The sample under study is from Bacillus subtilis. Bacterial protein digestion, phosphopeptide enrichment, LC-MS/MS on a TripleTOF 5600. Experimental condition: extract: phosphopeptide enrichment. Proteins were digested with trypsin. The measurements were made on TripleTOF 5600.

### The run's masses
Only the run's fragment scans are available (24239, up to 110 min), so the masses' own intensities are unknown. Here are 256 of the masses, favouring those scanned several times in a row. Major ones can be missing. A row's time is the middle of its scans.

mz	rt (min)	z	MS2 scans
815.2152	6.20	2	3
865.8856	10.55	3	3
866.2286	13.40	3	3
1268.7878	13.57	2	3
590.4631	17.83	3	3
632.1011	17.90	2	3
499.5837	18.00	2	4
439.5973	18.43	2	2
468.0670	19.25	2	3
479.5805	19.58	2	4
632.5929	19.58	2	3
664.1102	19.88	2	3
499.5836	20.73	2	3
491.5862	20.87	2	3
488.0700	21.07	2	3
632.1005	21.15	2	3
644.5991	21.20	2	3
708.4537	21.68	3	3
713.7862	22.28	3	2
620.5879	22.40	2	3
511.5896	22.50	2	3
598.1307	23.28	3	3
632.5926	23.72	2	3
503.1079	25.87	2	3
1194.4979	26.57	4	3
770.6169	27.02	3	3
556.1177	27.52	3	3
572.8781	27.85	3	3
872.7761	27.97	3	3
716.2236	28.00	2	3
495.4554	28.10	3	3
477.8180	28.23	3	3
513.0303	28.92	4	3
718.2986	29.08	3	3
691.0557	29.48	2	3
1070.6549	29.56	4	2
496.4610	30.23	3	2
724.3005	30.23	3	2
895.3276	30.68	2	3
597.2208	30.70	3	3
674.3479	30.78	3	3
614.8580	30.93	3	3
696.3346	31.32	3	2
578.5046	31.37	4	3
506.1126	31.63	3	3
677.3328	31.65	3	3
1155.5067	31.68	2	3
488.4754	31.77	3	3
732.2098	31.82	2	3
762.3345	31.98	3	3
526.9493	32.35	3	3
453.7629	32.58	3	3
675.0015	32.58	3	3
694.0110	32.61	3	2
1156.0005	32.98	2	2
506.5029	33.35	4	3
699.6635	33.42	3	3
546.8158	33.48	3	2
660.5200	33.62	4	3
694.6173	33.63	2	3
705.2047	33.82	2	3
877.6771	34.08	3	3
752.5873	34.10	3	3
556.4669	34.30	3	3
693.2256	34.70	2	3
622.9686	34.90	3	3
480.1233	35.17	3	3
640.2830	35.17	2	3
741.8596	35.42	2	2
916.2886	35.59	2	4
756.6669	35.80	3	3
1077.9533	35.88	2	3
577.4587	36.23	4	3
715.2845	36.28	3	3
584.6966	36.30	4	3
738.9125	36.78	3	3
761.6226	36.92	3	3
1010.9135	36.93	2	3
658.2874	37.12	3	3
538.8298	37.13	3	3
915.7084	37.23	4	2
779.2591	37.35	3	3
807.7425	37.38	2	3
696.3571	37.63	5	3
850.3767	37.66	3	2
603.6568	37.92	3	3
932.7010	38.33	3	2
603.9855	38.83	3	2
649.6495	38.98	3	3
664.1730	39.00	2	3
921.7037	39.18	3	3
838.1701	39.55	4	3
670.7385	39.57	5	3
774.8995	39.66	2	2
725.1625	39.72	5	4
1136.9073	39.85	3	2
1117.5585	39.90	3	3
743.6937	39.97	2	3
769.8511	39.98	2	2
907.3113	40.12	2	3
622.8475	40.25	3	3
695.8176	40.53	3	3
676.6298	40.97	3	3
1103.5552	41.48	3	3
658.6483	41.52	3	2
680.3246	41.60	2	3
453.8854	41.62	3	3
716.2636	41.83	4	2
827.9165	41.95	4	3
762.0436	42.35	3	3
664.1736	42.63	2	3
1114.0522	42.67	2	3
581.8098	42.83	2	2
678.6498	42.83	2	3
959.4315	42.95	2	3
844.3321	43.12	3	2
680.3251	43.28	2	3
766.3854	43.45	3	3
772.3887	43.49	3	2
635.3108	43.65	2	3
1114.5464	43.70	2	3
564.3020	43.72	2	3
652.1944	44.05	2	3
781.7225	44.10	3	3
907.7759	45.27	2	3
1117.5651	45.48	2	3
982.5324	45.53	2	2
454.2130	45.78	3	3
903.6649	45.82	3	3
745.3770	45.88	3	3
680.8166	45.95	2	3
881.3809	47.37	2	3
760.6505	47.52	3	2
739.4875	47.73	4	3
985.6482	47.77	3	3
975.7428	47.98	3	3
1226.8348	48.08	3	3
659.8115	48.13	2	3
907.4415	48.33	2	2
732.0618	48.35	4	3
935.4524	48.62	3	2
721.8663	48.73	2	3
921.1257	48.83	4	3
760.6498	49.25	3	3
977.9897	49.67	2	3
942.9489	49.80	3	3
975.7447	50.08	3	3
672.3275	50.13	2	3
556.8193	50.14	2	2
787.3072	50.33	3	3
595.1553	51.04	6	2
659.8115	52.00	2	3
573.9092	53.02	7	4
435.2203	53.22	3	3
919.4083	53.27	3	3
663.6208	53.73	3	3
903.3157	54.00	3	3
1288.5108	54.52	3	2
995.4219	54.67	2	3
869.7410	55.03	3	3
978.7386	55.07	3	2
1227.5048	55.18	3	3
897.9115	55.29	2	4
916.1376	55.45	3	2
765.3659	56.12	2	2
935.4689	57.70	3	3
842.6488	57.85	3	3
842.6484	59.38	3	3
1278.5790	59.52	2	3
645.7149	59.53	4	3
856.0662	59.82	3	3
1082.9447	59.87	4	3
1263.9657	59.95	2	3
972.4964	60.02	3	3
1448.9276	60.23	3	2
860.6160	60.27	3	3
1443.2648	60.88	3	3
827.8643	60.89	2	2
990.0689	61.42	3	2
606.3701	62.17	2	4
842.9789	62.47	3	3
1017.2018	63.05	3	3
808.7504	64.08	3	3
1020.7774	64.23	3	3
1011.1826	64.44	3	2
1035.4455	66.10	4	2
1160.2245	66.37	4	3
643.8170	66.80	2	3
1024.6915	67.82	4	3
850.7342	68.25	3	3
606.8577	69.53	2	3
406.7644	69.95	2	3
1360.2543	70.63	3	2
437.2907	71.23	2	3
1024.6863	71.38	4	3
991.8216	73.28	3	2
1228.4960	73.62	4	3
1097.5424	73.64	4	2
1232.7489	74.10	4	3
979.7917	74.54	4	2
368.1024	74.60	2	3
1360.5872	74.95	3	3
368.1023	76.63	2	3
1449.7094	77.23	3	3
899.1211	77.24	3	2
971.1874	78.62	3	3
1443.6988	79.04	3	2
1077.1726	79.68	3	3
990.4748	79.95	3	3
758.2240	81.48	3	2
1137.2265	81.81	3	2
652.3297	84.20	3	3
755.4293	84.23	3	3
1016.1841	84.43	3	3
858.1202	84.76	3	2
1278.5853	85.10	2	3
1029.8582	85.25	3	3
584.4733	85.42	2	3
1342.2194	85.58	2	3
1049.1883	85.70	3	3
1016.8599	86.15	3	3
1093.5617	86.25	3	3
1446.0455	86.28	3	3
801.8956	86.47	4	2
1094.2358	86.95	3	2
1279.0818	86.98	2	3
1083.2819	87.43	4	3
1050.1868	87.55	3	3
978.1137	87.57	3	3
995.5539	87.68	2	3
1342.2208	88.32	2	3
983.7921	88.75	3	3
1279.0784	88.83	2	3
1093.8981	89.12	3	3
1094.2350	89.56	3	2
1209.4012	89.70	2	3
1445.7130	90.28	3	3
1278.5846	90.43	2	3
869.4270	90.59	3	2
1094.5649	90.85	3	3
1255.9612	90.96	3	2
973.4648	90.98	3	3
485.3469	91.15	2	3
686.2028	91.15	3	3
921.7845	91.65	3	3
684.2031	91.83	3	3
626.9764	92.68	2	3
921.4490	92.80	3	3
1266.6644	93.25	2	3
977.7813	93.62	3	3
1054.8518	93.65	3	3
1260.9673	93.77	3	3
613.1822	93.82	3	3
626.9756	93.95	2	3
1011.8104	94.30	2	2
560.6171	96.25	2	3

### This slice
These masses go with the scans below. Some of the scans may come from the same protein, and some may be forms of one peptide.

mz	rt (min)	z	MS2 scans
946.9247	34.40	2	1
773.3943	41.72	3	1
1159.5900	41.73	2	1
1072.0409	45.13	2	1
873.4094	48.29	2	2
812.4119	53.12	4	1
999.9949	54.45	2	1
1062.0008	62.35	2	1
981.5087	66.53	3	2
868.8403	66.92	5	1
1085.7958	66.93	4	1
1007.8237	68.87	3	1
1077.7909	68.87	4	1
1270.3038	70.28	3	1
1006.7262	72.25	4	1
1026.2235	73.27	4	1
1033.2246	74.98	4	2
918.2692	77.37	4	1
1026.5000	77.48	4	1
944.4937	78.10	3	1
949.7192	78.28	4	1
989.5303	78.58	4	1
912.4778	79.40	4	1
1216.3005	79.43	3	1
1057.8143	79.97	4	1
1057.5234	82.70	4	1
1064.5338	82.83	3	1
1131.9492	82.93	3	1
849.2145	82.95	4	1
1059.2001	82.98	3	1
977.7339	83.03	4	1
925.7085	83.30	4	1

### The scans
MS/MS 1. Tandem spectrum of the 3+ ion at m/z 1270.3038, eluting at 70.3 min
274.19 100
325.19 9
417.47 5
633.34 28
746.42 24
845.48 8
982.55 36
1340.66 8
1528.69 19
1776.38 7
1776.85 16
Top hit: KQPVQYFWWSRYDLQTEVLNEDHVLPFDVR isolated at M+1
Estimated probability: 55%
Protein: Putative adenine deaminase YerA (yerA, O34909), if the peptide is right
What each peak is: 274.19 y2, 325.19 internal QPV, 633.34 y5, 746.42 y6, 845.48 y7, 982.55 y8, 1340.66 y11, 1776.38 y28++

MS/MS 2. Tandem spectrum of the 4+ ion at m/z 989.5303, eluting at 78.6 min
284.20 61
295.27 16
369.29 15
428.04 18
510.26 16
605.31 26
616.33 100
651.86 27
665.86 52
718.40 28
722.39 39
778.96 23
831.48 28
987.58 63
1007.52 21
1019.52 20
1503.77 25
Top hit: IGLIKHSDTEHVLLFDMHHIISDGASVGVLIEELSK isolated at M+2
Estimated probability: 90%
Protein: Surfactin synthase subunit 1 (srfAA, P27206)
What each peak is: 284.20 b3, 605.31 y5, 616.33 b11++, 665.86 b12++, 718.40 y6, 722.39 b13++, 778.96 b14++, 831.48 y7, 987.58 y9, 1503.77 y15

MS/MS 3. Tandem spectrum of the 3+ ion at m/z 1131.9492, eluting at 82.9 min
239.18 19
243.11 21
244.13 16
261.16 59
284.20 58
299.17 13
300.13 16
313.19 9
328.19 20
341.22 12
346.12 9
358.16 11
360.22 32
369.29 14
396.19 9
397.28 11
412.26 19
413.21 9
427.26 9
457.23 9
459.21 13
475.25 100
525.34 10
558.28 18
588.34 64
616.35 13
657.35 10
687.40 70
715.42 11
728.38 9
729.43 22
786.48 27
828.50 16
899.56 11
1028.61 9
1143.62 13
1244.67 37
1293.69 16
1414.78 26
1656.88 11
Top hit: VALIGAGFVGSSYAFALINQGITDELVVIDVNK
Estimated probability: 99%
Protein: L-lactate dehydrogenase (ldh, P13714)
What each peak is: 243.11 internal NQ, 244.13 y2-NH3, 261.16 y2, 284.20 b3, 299.17 internal QGI, 300.13 internal NQG, 328.19 internal VID, 341.22 internal LIN, 346.12 internal TDE, 358.16 internal DEL, 360.22 y3, 369.29 a4, 397.28 b4, 412.26 internal ALIN, 427.26 internal VVID, 457.23 internal DELV, 459.21 internal ITDE, 475.25 y4, 525.34 b6, 588.34 y5, 687.40 y6, 729.43 b8, 786.48 y7, 828.50 b9, 899.56 y8, 1143.62 y10, 1244.67 y11, 1293.69 b14, 1414.78 y13, 1656.88 y15

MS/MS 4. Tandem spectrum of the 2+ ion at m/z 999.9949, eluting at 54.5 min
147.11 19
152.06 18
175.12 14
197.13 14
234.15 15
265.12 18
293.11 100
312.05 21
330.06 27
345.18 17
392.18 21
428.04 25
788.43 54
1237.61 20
Top hit: YEVMYIIRPNIDEESK
Estimated probability: 90%
Protein: Small ribosomal subunit protein bS6 (rpsF, P21468)
What each peak is: 147.11 y1, 234.15 y2, 265.12 a2, 293.11 b2, 345.18 y3-H2O, 392.18 b3

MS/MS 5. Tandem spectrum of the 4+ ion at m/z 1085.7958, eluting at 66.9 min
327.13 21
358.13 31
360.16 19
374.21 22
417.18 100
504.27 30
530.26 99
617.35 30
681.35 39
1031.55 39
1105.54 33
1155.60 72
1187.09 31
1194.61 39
Top hit: DPFGIKPLYYTTINDQVYFASERKSLM(ox)VAQNDIEIDK isolated at M+2
Estimated probability: 55%
Alternatives: DPFGIKPLYYTTIN(deam)DQVYFASERKSLM(ox)VAQNDIEIDK isolated at M+1 [30%]; DPFGIKPLYYTTINDQ(deam)VYFASERKSLM(ox)VAQNDIEIDK isolated at M+1 [5%]
The extra dalton could be deamidation or an isotope peak.
Protein: Asparagine synthetase [glutamine-hydrolyzing] 1 (asnB, P54420)
What each peak is (top candidate): 327.13 internal YY, 358.13 internal NDQ, 360.16 b3, 374.21 internal PLY, 417.18 b4, 504.27 y4, 530.26 b5, 617.35 y5, 1031.55 b9, 1105.54 y19++, 1187.09 y20++, 1194.61 b10

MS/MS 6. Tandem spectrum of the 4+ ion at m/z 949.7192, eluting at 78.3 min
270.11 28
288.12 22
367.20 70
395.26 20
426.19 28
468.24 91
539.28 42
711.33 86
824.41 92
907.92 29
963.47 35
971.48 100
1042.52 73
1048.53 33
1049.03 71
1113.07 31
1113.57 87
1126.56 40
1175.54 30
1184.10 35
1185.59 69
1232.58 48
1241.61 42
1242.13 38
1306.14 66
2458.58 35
Top hit: EGTVGLITYMRTDSTRISNTAVDEAAAFIDQTYGK isolated at M+1
Estimated probability: 90%
Protein: DNA topoisomerase 1 (topA, P39814)
What each peak is: 270.11 b3-H2O, 288.12 b3, 367.20 y3, 426.19 b5-H2O, 468.24 y4, 539.28 b6-H2O, 711.33 y6, 824.41 y7, 971.48 y8, 1042.52 y9, 1048.53 b19++, 1049.03 b19++ isotope, 1113.57 y10, 1184.10 b22++, 1241.61 b23++, 1306.14 b24++

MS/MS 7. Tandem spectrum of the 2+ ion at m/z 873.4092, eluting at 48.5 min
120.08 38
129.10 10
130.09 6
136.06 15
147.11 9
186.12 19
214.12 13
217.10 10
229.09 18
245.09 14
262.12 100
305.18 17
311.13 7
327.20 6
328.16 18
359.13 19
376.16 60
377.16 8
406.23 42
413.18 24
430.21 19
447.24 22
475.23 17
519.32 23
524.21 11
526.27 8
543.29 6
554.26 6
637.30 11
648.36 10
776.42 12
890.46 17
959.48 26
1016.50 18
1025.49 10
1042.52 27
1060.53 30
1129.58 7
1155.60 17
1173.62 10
Top hit: FNNVLTS(ph)NGAEITGTK
Estimated probability: 90%
Alternatives: FNNVLT(ph)SNGAEITGTK [10%]
These differ only in where the modification sits.
Protein: Small ribosomal subunit protein bS6 (rpsF, P21468)
What each peak is (top candidate): 120.08 immonium F, 129.10 y1-H2O, 130.09 y1-NH3, 147.11 y1, 186.12 internal NV-CO, 214.12 internal NV, 229.09 internal NN, 245.09 b2-NH3, 262.12 b2, 305.18 y3, 327.20 internal NVL, 328.16 internal NNV, 359.13 b3-NH3, 376.16 b3, 406.23 y4, 447.24 a4, 475.23 b4, 519.32 y5, 648.36 y6, 776.42 y8, 890.46 y9, 959.48 y10-H3PO4, 1060.53 y11-H3PO4, 1173.62 y12-H3PO4

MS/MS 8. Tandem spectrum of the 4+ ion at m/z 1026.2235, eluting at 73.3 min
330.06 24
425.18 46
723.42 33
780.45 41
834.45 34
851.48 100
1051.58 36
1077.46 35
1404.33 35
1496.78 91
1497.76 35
Top hit: DSFNVVDHYTYSIC(cam)GDGDLM(ox)EGISSEAASLAGHLQLGR isolated at M+1
Estimated probability: 60%
Protein: Transketolase (tkt, P45694), if the peptide is right
What each peak is: 723.42 y6, 780.45 y7, 834.45 y8-NH3, 851.48 y8, 1051.58 y10, 1077.46 b9, 1496.78 y15

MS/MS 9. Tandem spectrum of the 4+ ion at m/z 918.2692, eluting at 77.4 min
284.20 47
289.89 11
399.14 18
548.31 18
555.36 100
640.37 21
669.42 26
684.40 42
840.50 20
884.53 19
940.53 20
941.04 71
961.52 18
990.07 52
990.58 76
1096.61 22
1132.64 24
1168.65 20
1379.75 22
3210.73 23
Top hit: AIVVQEAQKQAGIAANVVAEINDRAILSLEAPVLR
Estimated probability: 90%
Protein: Pyruvate dehydrogenase E1 component subunit beta (pdhB, P21882)
What each peak is: 284.20 b3, 548.31 b10++, 555.36 y5, 640.37 b6, 669.42 y12++, 684.40 y6, 840.50 y15++, 884.53 y8, 940.53 y17++, 990.07 y18++, 1096.61 y20++

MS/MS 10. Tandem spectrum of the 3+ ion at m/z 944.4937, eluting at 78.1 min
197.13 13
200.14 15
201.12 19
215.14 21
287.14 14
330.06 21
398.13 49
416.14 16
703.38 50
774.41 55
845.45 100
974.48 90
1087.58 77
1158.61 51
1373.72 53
Top hit: EGNDVTLFAVGKQVNTALEAAAQLSER
Estimated probability: 90%
Protein: Acetoin:2,6-dichlorophenolindophenol oxidoreductase subunit beta (acoB, O34591)
What each peak is: 197.13 internal TL-H2O, 201.12 internal VT, 215.14 internal TL, 287.14 y2-NH3, 398.13 b4-H2O, 416.14 b4, 703.38 y6, 774.41 y7, 845.45 y8, 974.48 y9, 1087.58 y10, 1158.61 y11, 1373.72 y13

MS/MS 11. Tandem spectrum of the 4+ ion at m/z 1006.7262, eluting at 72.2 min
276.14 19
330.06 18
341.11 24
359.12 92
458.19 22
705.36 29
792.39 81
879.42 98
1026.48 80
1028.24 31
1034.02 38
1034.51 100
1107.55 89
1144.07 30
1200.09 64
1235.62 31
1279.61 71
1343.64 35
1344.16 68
Top hit: ADGDVFQDFSKQGASANAFTSFTRTAYLFSSTSNVER isolated at M+1
Estimated probability: 75%
Alternatives: ADGDVFQDFSKQGASAN(deam)AFTSFTRTAYLFSSTSNVER [10%]
The extra dalton could be deamidation or an isotope peak.
Protein: Uncharacterized zinc protease YmfH (ymfH, O31766)
What each peak is (top candidate): 276.14 internal FQ, 341.11 b4-H2O, 359.12 b4, 458.19 b5, 705.36 y6, 792.39 y7, 879.42 y8, 1026.48 y9, 1034.02 y18++, 1107.55 y19++, 1200.09 y21++, 1235.62 y22++, 1279.61 y35+++

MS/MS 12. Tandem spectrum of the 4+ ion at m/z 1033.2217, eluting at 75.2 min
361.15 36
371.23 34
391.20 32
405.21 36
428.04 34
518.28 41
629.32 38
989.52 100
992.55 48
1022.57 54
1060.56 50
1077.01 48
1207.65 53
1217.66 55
Top hit: TMQYLYAN(deam)GDQHVFM(ox)DTSSYEQLELSATQIEEELK isolated at M+1
Estimated probability: 45%
Alternatives: TMQYLYANGDQHVFM(ox)DTSSYEQLELSATQIEEELK isolated at M+2 [5%]
The extra dalton could be deamidation or an isotope peak.
Protein: Elongation factor P (efp, P49778), if the peptide is right
What each peak is (top candidate): 361.15 b3, 371.23 y3-H2O, 405.21 internal QYL, 518.28 y4, 629.32 y5-H2O, 989.52 y8, 1060.56 y9

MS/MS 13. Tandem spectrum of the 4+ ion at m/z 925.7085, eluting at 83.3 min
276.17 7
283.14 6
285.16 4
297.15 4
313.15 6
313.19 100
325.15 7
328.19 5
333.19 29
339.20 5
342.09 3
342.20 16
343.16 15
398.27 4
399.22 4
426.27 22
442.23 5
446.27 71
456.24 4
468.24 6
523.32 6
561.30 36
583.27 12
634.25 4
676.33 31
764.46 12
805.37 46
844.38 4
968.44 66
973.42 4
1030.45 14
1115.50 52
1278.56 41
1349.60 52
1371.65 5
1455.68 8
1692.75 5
Top hit: AIQLPIGAEDNFEGIIDLVENVAYFYEDDLGTR
Estimated probability: 90%
Protein: Elongation factor G (fusA, P80868)
What each peak is: 276.17 y2, 285.16 internal NVA, 313.19 b3, 325.15 internal VEN-H2O, 328.19 internal DLV, 333.19 y3, 339.20 internal QLP, 342.20 internal IID, 343.16 internal VEN, 399.22 internal GIID, 426.27 b4, 442.23 internal VENV, 446.27 y4, 456.24 internal LVEN, 468.24 internal PIGAE, 523.32 b5, 561.30 y5, 583.27 internal PIGAED, 676.33 y6, 764.46 b8, 805.37 y7, 968.44 y8, 1115.50 y9, 1278.56 y10, 1349.60 y11

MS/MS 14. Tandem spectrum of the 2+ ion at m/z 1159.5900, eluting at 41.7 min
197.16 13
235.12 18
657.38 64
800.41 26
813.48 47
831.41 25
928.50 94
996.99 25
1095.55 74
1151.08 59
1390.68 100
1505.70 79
Top hit: REGYIIGVHYSDDRPHLYK
Estimated probability: 60%
Protein: Uncharacterized protein YjcQ (yjcQ, O31639), if the peptide is right
What each peak is: 235.12 internal PH, 657.38 y5, 813.48 y6, 831.41 b14++, 928.50 y7, 1151.08 parent-NH3++, 1390.68 b12, 1505.70 b13

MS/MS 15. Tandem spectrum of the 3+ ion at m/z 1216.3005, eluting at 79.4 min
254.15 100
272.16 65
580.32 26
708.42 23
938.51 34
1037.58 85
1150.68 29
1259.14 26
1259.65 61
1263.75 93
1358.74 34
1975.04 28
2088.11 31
Top hit: GITLTDDDVVVGMEILEEESHVLIVTEKGYGKR isolated at M+2
Estimated probability: 90%
Protein: DNA gyrase subunit A (gyrA, P05653)
What each peak is: 254.15 b3-H2O, 272.16 b3, 580.32 y5, 708.42 y6, 938.51 y8, 1037.58 y9, 1150.68 y10, 1259.14 y22++, 1259.65 y22++ isotope, 1263.75 y11

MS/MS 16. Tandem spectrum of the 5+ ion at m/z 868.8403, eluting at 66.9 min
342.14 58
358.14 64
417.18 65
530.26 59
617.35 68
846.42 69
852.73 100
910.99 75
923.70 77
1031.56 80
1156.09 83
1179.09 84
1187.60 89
Top hit: DPFGIKPLYYTTINDQVYFASERKSLM(ox)VAQNDIEIDK isolated at M+2
Estimated probability: 45%
Alternatives: DPFGIKPLYYTTINDQVYFASERKSLM(ox)VAQ(deam)NDIEIDK isolated at M+1 [5%]
The extra dalton could be deamidation or an isotope peak.
Protein: Asparagine synthetase [glutamine-hydrolyzing] 1 (asnB, P54420), if the peptide is right
What each peak is (top candidate): 342.14 b3-H2O, 358.14 internal NDQ, 417.18 b4, 530.26 b5, 617.35 y5, 846.42 y7, 1031.56 b9

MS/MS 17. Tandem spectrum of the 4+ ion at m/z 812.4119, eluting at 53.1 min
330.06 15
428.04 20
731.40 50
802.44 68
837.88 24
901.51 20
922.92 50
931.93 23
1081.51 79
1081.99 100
Top hit: AGYTAVISHRSGETEDSTIADIAVATNAGQIK
Estimated probability: 60%
Protein: Enolase (eno, P37869), if the peptide is right
What each peak is: 731.40 y7, 802.44 y8, 837.88 b16++, 901.51 y9, 922.92 b18-H2O++, 931.93 b18++

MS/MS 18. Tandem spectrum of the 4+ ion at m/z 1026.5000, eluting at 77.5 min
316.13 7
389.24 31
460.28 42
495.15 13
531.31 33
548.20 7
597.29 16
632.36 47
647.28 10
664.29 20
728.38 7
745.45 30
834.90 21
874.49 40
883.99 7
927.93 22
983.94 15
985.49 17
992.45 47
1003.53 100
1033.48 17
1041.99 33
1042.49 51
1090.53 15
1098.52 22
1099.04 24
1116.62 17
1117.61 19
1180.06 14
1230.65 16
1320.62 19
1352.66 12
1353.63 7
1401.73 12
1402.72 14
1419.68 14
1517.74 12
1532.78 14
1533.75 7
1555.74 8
Top hit: SFSENVKQRFEAMNWEVLYVEDGNNIEELTAAIEK
Estimated probability: 99%
Protein: Transketolase (tkt, P45694)
What each peak is: 316.13 internal WE, 389.24 y3, 460.28 y4, 531.31 y5, 548.20 b5-NH3, 632.36 y6, 647.28 b6-NH3, 664.29 b6, 745.45 y7, 834.90 b14++, 874.49 y8, 927.93 b15++, 983.94 b16-NH3++, 992.45 b16++, 1003.53 y9, 1033.48 b17-NH3++, 1041.99 b17++, 1042.49 b17++ isotope, 1098.52 b18++, 1116.62 y10, 1180.06 b19++, 1230.65 y11, 1352.66 b11, 1401.73 y13

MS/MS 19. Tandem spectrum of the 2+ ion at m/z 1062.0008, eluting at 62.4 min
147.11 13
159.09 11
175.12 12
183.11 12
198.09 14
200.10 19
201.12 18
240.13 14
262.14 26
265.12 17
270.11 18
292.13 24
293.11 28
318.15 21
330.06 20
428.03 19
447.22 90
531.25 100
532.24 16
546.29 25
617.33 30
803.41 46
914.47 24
Top hit: EYAQSIGEEAEIWAVGQDK
Estimated probability: 90%
Protein: PTS system oligo-beta-mannoside-specific EIIB component (gmuB, O05505)
What each peak is: 147.11 y1, 159.09 immonium W, 183.11 internal SI-H2O, 200.10 internal AQ, 201.12 internal SI, 262.14 y2, 265.12 a2, 293.11 b2, 447.22 y4, 546.29 y5, 617.33 y6, 803.41 y7

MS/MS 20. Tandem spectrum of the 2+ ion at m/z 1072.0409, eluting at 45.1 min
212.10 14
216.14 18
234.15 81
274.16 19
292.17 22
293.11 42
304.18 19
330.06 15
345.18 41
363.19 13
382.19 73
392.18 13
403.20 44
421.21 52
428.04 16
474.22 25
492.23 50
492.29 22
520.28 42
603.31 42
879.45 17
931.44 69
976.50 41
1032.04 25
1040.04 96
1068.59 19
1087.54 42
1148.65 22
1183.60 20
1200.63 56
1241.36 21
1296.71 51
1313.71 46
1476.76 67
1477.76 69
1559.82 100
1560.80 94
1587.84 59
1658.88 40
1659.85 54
Top hit: KYEVM(ox)YIIRPNIDEESK
Estimated probability: 99%
Protein: Small ribosomal subunit protein bS6 (rpsF, P21468)
What each peak is: 212.10 internal PN, 216.14 y2-H2O, 234.15 y2, 274.16 b2-H2O, 292.17 b2, 293.11 internal YE, 345.18 y3-H2O, 363.19 y3, 392.18 internal YEV, 403.20 b3-H2O, 421.21 b3, 474.22 y4-H2O, 492.23 y4, 520.28 b4, 603.31 b5-CH4SO, 931.44 y8, 1040.04 parent-CH4SO++, 1087.54 y9, 1148.65 b9-CH4SO, 1183.60 y10-NH3, 1200.63 y10, 1313.71 y11, 1476.76 y12, 1477.76 y12 isotope, 1559.82 y13-CH4SO, 1658.88 y14-CH4SO

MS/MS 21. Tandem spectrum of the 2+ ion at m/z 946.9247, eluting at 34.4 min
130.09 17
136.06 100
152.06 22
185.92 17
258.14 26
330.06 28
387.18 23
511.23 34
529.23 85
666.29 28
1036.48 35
Top hit: QREDHIAGEITS(ph)AEEK
Estimated probability: 35%
Alternatives: QREDHIAGEIT(ph)SAEEK [25%]
These differ only in where the modification sits.
Protein: ATP synthase subunit b (atpF, P37814), if the peptide is right
What each peak is (top candidate): 130.09 y1-NH3, 258.14 y2-H2O, 387.18 y3-H2O, 511.23 b4-H2O, 529.23 b4, 666.29 b5, 1036.48 b9

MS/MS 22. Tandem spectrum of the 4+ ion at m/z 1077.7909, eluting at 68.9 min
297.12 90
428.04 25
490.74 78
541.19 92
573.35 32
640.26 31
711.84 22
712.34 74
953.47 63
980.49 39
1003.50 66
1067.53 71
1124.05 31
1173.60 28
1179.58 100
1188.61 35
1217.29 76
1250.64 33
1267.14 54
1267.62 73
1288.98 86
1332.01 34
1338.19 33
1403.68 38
Top hit: EGQEDVIQYNRGLEAASAQLEVIQIEGQAADYEDRIER isolated at M+2
Estimated probability: 50%
Alternatives: EGQEDVIQYN(deam)RGLEAASAQLEVIQIEGQAADYEDRIER isolated at M+1 [5%]
The extra dalton could be deamidation or an isotope peak.
Protein: Surfactin synthase subunit 1 (srfAA, P27206), if the peptide is right
What each peak is (top candidate): 297.12 b3-H2O, 490.74 y7++, 541.19 b5-H2O, 573.35 y4, 640.26 b6-H2O, 711.84 y12++, 712.34 y12++ isotope, 953.47 y16++, 980.49 y7, 1067.53 y18++, 1124.05 y19++, 1179.58 y20-NH3++, 1267.14 y22++, 1338.19 y24++

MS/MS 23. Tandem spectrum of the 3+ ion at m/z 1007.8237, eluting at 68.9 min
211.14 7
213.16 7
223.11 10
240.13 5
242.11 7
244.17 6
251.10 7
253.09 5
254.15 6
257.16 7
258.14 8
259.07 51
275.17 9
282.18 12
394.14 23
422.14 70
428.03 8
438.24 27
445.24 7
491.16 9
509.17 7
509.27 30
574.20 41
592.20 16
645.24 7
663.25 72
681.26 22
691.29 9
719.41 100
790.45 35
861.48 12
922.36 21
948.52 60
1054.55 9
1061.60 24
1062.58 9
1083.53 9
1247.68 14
Top hit: QMYSTASTAVIVGGSSYADAISAAPLAYQK
Estimated probability: 90%
Protein: N-acetylmuramoyl-L-alanine amidase LytC (lytC, Q02114)
What each peak is: 211.14 internal PL, 213.16 internal VI, 223.11 internal YS-CO, 240.13 internal AAP, 251.10 internal YS, 257.16 y2-H2O, 258.14 y2-NH3, 275.17 y2, 282.18 internal APL, 438.24 y3, 445.24 internal PLAY, 509.27 y4, 719.41 y6, 790.45 y7, 861.48 y8, 948.52 y9, 1061.60 y10, 1247.68 y12

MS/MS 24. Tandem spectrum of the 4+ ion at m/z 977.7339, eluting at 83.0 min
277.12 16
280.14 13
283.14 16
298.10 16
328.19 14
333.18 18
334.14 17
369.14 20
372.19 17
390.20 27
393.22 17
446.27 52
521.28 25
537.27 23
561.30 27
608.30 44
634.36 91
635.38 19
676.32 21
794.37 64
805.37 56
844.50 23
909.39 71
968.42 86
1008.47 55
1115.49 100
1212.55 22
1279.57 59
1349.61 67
Relative to scan 13, this peptide measures about 208.10 Da heavier. Recurring here: scan 13's y3, y4, y5, y6, y7, y8, y9 and y11. Moved by the same mass: scan 13's b3 to 521.28 (b5 here), b4 to 634.36 (b6 here).
Top hit: AHAIQLPIGAEDNFEGIIDLVENVAYFYEDDLGTR
Estimated probability: 90%
Protein: Elongation factor G (fusA, P80868)
What each peak is: 277.12 internal FE, 280.14 b3, 328.19 internal DLV, 333.18 y3, 334.14 internal FEG, 393.22 b4, 446.27 y4, 521.28 b5, 561.30 y5, 634.36 b6, 676.32 y6, 805.37 y7, 844.50 b8, 968.42 y8, 1115.49 y9, 1349.61 y11

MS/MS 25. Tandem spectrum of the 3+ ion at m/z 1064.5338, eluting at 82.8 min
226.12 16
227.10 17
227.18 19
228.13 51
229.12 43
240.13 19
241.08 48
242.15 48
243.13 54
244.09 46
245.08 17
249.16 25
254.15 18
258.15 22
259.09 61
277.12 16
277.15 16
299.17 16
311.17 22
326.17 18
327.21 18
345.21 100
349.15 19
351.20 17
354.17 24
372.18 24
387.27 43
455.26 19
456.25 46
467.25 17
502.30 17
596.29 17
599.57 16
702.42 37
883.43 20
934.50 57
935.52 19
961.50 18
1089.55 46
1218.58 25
Top hit: EEIIEVMDDLLANNVDIM(ox)AIGQYLQPTK
Estimated probability: 35%
Alternatives: EEIIEVM(ox)DDLLANNVDIMAIGQYLQPTK [20%]
These differ only in where the modification sits.
Protein: Lipoyl synthase (lipA, O32129), if the peptide is right
What each peak is (top candidate): 226.12 internal QP, 227.18 internal II, 228.13 y4-H2O++, 229.12 internal EV, 241.08 b2-H2O, 242.15 internal LQ, 243.13 internal EI, 249.16 internal YL-CO, 259.09 b2, 277.15 internal YL, 299.17 internal LAN, 327.21 y3-H2O, 345.21 y3, 349.15 internal GQY, 354.17 b3-H2O, 372.18 b3, 455.26 y4-H2O, 456.25 y4-NH3, 467.25 b4-H2O, 596.29 b5-H2O, 934.50 y8

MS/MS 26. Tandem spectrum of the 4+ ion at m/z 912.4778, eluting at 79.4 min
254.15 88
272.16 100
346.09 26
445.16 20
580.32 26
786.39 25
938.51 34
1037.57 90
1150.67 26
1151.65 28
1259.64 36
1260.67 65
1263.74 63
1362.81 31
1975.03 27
Top hit: GITLTDDDVVVGMEILEEESHVLIVTEKGYGKR isolated at M+2
Estimated probability: 60%
Protein: DNA gyrase subunit A (gyrA, P05653), if the peptide is right
What each peak is: 254.15 b3-H2O, 272.16 b3, 346.09 internal DDD, 445.16 internal DDDV, 580.32 y5, 938.51 y8, 1037.57 y9, 1150.67 y10, 1263.74 y11, 1362.81 y12

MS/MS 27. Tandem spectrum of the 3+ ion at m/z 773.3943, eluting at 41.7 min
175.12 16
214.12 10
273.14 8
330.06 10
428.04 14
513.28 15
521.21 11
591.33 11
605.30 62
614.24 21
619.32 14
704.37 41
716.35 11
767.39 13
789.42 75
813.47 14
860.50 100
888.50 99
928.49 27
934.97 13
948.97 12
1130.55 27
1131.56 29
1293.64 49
Top hit: REGYIIGVHYSDDRPHLYK
Estimated probability: 90%
Protein: Uncharacterized protein YjcQ (yjcQ, O31639)
What each peak is: 513.28 b9++, 591.33 a5, 619.32 b5, 767.39 parent-H2O+++, 789.42 b7, 813.47 y6, 860.50 a8, 888.50 b8, 928.49 y7, 1130.55 y9, 1131.56 y9 isotope, 1293.64 y10

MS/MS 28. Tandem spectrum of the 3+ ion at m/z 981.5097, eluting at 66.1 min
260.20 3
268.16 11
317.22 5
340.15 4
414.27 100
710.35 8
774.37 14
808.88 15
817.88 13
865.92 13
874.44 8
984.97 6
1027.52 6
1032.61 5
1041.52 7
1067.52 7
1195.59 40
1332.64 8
Top hit: TTYGAGFRAAAQHSQSLYGLFTSIPGLK
Estimated probability: 90%
Protein: Acetoin:2,6-dichlorophenolindophenol oxidoreductase subunit beta (acoB, O34591)
What each peak is: 260.20 y2, 268.16 internal IPG, 317.22 y3, 414.27 y4, 710.35 b14++, 774.37 b15++, 808.88 b16-H2O++, 817.88 b16++, 865.92 b17-NH3++, 874.44 b17++, 1032.61 y10, 1067.52 b11, 1195.59 b12, 1332.64 b13

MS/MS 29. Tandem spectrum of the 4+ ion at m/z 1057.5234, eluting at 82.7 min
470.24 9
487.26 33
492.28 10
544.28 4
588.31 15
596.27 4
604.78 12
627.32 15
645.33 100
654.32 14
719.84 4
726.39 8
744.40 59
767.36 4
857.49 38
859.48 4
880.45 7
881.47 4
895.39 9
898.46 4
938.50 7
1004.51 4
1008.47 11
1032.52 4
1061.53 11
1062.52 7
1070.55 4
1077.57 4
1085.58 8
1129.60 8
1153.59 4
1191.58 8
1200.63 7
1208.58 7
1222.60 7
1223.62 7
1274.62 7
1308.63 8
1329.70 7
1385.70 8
Top hit: LAEQNGATLYM(ox)VMLSAYYTLLSKYTGQDDIIVGTPSAGR
Estimated probability: 85%
Protein: Surfactin synthase subunit 1 (srfAA, P27206)
What each peak is: 470.24 y5-NH3, 487.26 y5, 492.28 internal LSKY, 588.31 y6, 596.27 b6-NH3, 627.32 y7-H2O, 645.33 y7, 726.39 y8-H2O, 744.40 y8, 857.49 y9, 880.45 b9-H2O, 898.46 b9, 1061.53 b10, 1200.63 y12, 1208.58 b11, 1385.70 y14

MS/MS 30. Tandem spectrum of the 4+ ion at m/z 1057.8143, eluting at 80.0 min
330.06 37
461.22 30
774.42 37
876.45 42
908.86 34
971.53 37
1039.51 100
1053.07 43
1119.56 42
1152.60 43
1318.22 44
Top hit: LMQSGEIINLILRDEAIHGVYVGLLAQEIYNKQTEEK
Estimated probability: 60%
Protein: Ribonucleoside-diphosphate reductase subunit beta (nrdF, P50621), if the peptide is right
What each peak is: 876.45 y7, 1039.51 y8, 1152.60 y9, 1318.22 b24++

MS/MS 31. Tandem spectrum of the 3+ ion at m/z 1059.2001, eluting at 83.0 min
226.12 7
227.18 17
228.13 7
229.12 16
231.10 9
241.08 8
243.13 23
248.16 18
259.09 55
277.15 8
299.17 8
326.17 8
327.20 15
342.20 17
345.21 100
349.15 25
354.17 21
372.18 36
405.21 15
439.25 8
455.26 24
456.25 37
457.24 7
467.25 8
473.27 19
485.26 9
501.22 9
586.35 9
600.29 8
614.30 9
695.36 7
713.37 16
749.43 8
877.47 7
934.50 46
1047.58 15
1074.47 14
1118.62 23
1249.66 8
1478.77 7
Top hit: EEIIEVMDDLLANNVDIMAIGQYLQPTK
Estimated probability: 99%
Protein: Lipoyl synthase (lipA, O32129)
What each peak is: 226.12 internal QP, 227.18 internal II, 228.13 y4-H2O++, 229.12 internal EV, 231.10 a2, 241.08 b2-H2O, 243.13 internal EI, 248.16 y2, 259.09 b2, 277.15 internal YL, 299.17 internal LAN, 327.20 y3-H2O, 342.20 internal IEV, 345.21 y3, 349.15 internal GQY, 354.17 b3-H2O, 372.18 b3, 405.21 internal QYL, 455.26 y4-H2O, 456.25 y4-NH3, 467.25 b4-H2O, 473.27 y4, 485.26 b4, 586.35 y5, 614.30 b5, 695.36 b6-H2O, 713.37 b6, 749.43 y6, 877.47 y7, 934.50 y8, 1047.58 y9, 1074.47 b9, 1118.62 y10, 1249.66 y11

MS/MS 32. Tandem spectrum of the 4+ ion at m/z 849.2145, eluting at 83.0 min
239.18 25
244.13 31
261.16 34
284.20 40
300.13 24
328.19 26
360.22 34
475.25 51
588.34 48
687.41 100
The same neutral mass as scan 3, in a different charge state and at about the same time. The peaks in common include scan 3's b3, y2, y3, y4, y5 and y6.
Top hit: VALIGAGFVGSSYAFALINQGITDELVVIDVNK
Estimated probability: 60%
Protein: L-lactate dehydrogenase (ldh, P13714), if the peptide is right
What each peak is: 244.13 y2-NH3, 261.16 y2, 284.20 b3, 300.13 internal NQG, 328.19 internal VID, 360.22 y3, 475.25 y4, 588.34 y5, 687.41 y6

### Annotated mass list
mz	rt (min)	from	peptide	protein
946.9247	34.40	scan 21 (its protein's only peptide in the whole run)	QREDHIAGEITS(ph)AEEK (only a guess)	atpF, if the peptide is right (rests on one peptide)
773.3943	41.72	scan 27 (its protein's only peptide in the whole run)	REGYIIGVHYSDDRPHLYK	yjcQ (rests on one peptide)
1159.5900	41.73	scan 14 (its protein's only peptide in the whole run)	REGYIIGVHYSDDRPHLYK (uncertain)	yjcQ, if the peptide is right (rests on one peptide)
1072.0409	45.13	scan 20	KYEVM(ox)YIIRPNIDEESK	rpsF
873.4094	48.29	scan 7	FNNVLTS(ph)NGAEITGTK (site uncertain)	rpsF
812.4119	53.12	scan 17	AGYTAVISHRSGETEDSTIADIAVATNAGQIK (uncertain)	eno, if the peptide is right
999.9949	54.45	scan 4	YEVMYIIRPNIDEESK	rpsF
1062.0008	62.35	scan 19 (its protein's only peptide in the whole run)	EYAQSIGEEAEIWAVGQDK	gmuB (rests on one peptide)
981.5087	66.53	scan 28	TTYGAGFRAAAQHSQSLYGLFTSIPGLK	acoB
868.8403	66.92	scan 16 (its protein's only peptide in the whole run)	DPFGIKPLYYTTINDQVYFASERKSLM(ox)VAQNDIEIDK isolated at M+2 (only a guess)	asnB, if the peptide is right (rests on one peptide)
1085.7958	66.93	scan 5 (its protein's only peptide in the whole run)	DPFGIKPLYYTTINDQVYFASERKSLM(ox)VAQNDIEIDK isolated at M+2 (uncertain)	asnB (rests on one peptide)
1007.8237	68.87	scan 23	QMYSTASTAVIVGGSSYADAISAAPLAYQK	lytC
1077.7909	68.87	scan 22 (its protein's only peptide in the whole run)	EGQEDVIQYNRGLEAASAQLEVIQIEGQAADYEDRIER isolated at M+2 (uncertain)	srfAA, if the peptide is right (rests on one peptide)
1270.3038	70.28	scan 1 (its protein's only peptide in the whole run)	KQPVQYFWWSRYDLQTEVLNEDHVLPFDVR isolated at M+1 (uncertain)	yerA, if the peptide is right (rests on one peptide)
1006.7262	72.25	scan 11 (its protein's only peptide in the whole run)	ADGDVFQDFSKQGASANAFTSFTRTAYLFSSTSNVER isolated at M+1 (uncertain)	ymfH (rests on one peptide)
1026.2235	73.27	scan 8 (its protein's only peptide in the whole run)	DSFNVVDHYTYSIC(cam)GDGDLM(ox)EGISSEAASLAGHLQLGR isolated at M+1 (uncertain)	tkt, if the peptide is right (rests on one peptide)
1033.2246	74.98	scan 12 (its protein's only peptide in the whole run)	TMQYLYAN(deam)GDQHVFM(ox)DTSSYEQLELSATQIEEELK isolated at M+1 (only a guess)	efp, if the peptide is right (rests on one peptide)
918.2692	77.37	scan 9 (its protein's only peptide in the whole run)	AIVVQEAQKQAGIAANVVAEINDRAILSLEAPVLR	pdhB (rests on one peptide)
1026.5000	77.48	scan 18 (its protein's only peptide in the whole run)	SFSENVKQRFEAMNWEVLYVEDGNNIEELTAAIEK	tkt (rests on one peptide)
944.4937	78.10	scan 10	EGNDVTLFAVGKQVNTALEAAAQLSER	acoB
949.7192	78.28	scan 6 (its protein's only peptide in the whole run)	EGTVGLITYMRTDSTRISNTAVDEAAAFIDQTYGK isolated at M+1	topA (rests on one peptide)
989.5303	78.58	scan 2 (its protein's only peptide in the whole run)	IGLIKHSDTEHVLLFDMHHIISDGASVGVLIEELSK isolated at M+2	srfAA (rests on one peptide)
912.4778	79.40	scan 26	GITLTDDDVVVGMEILEEESHVLIVTEKGYGKR isolated at M+2 (uncertain)	gyrA, if the peptide is right
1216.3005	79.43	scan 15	GITLTDDDVVVGMEILEEESHVLIVTEKGYGKR isolated at M+2	gyrA
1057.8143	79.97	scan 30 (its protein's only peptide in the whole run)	LMQSGEIINLILRDEAIHGVYVGLLAQEIYNKQTEEK (uncertain)	nrdF, if the peptide is right (rests on one peptide)
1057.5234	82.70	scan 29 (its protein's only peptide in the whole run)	LAEQNGATLYM(ox)VMLSAYYTLLSKYTGQDDIIVGTPSAGR	srfAA (rests on one peptide)
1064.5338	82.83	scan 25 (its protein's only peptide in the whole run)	EEIIEVMDDLLANNVDIM(ox)AIGQYLQPTK (only a guess)	lipA, if the peptide is right (rests on one peptide)
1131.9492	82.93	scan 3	VALIGAGFVGSSYAFALINQGITDELVVIDVNK	ldh
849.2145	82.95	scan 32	VALIGAGFVGSSYAFALINQGITDELVVIDVNK (uncertain)	ldh, if the peptide is right
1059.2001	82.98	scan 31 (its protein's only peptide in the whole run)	EEIIEVMDDLLANNVDIMAIGQYLQPTK	lipA (rests on one peptide)
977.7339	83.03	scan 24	AHAIQLPIGAEDNFEGIIDLVENVAYFYEDDLGTR	fusA
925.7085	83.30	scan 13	AIQLPIGAEDNFEGIIDLVENVAYFYEDDLGTR	fusA

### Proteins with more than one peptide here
- Scans 2 and 29: 2 peptides of Surfactin synthase subunit 1 (srfAA, P27206). These scans cover residues 1285-1323 and 2208-2243 of its 3587 residues. Scan 22 may belong here too.
- Scans 4, 7 and 20: 3 peptides of Small ribosomal subunit protein bS6 (rpsF, P21468). These scans cover residues 3-19 and 26-41 of its 95 residues.
- Scans 10 and 28: 2 peptides of Acetoin:2,6-dichlorophenolindophenol oxidoreductase subunit beta (acoB, O34591). These scans cover residues 130-157 and 213-239 of its 342 residues.
- Scans 13 and 24: 2 peptides of Elongation factor G (fusA, P80868). These scans cover residues 159-193 of its 692 residues.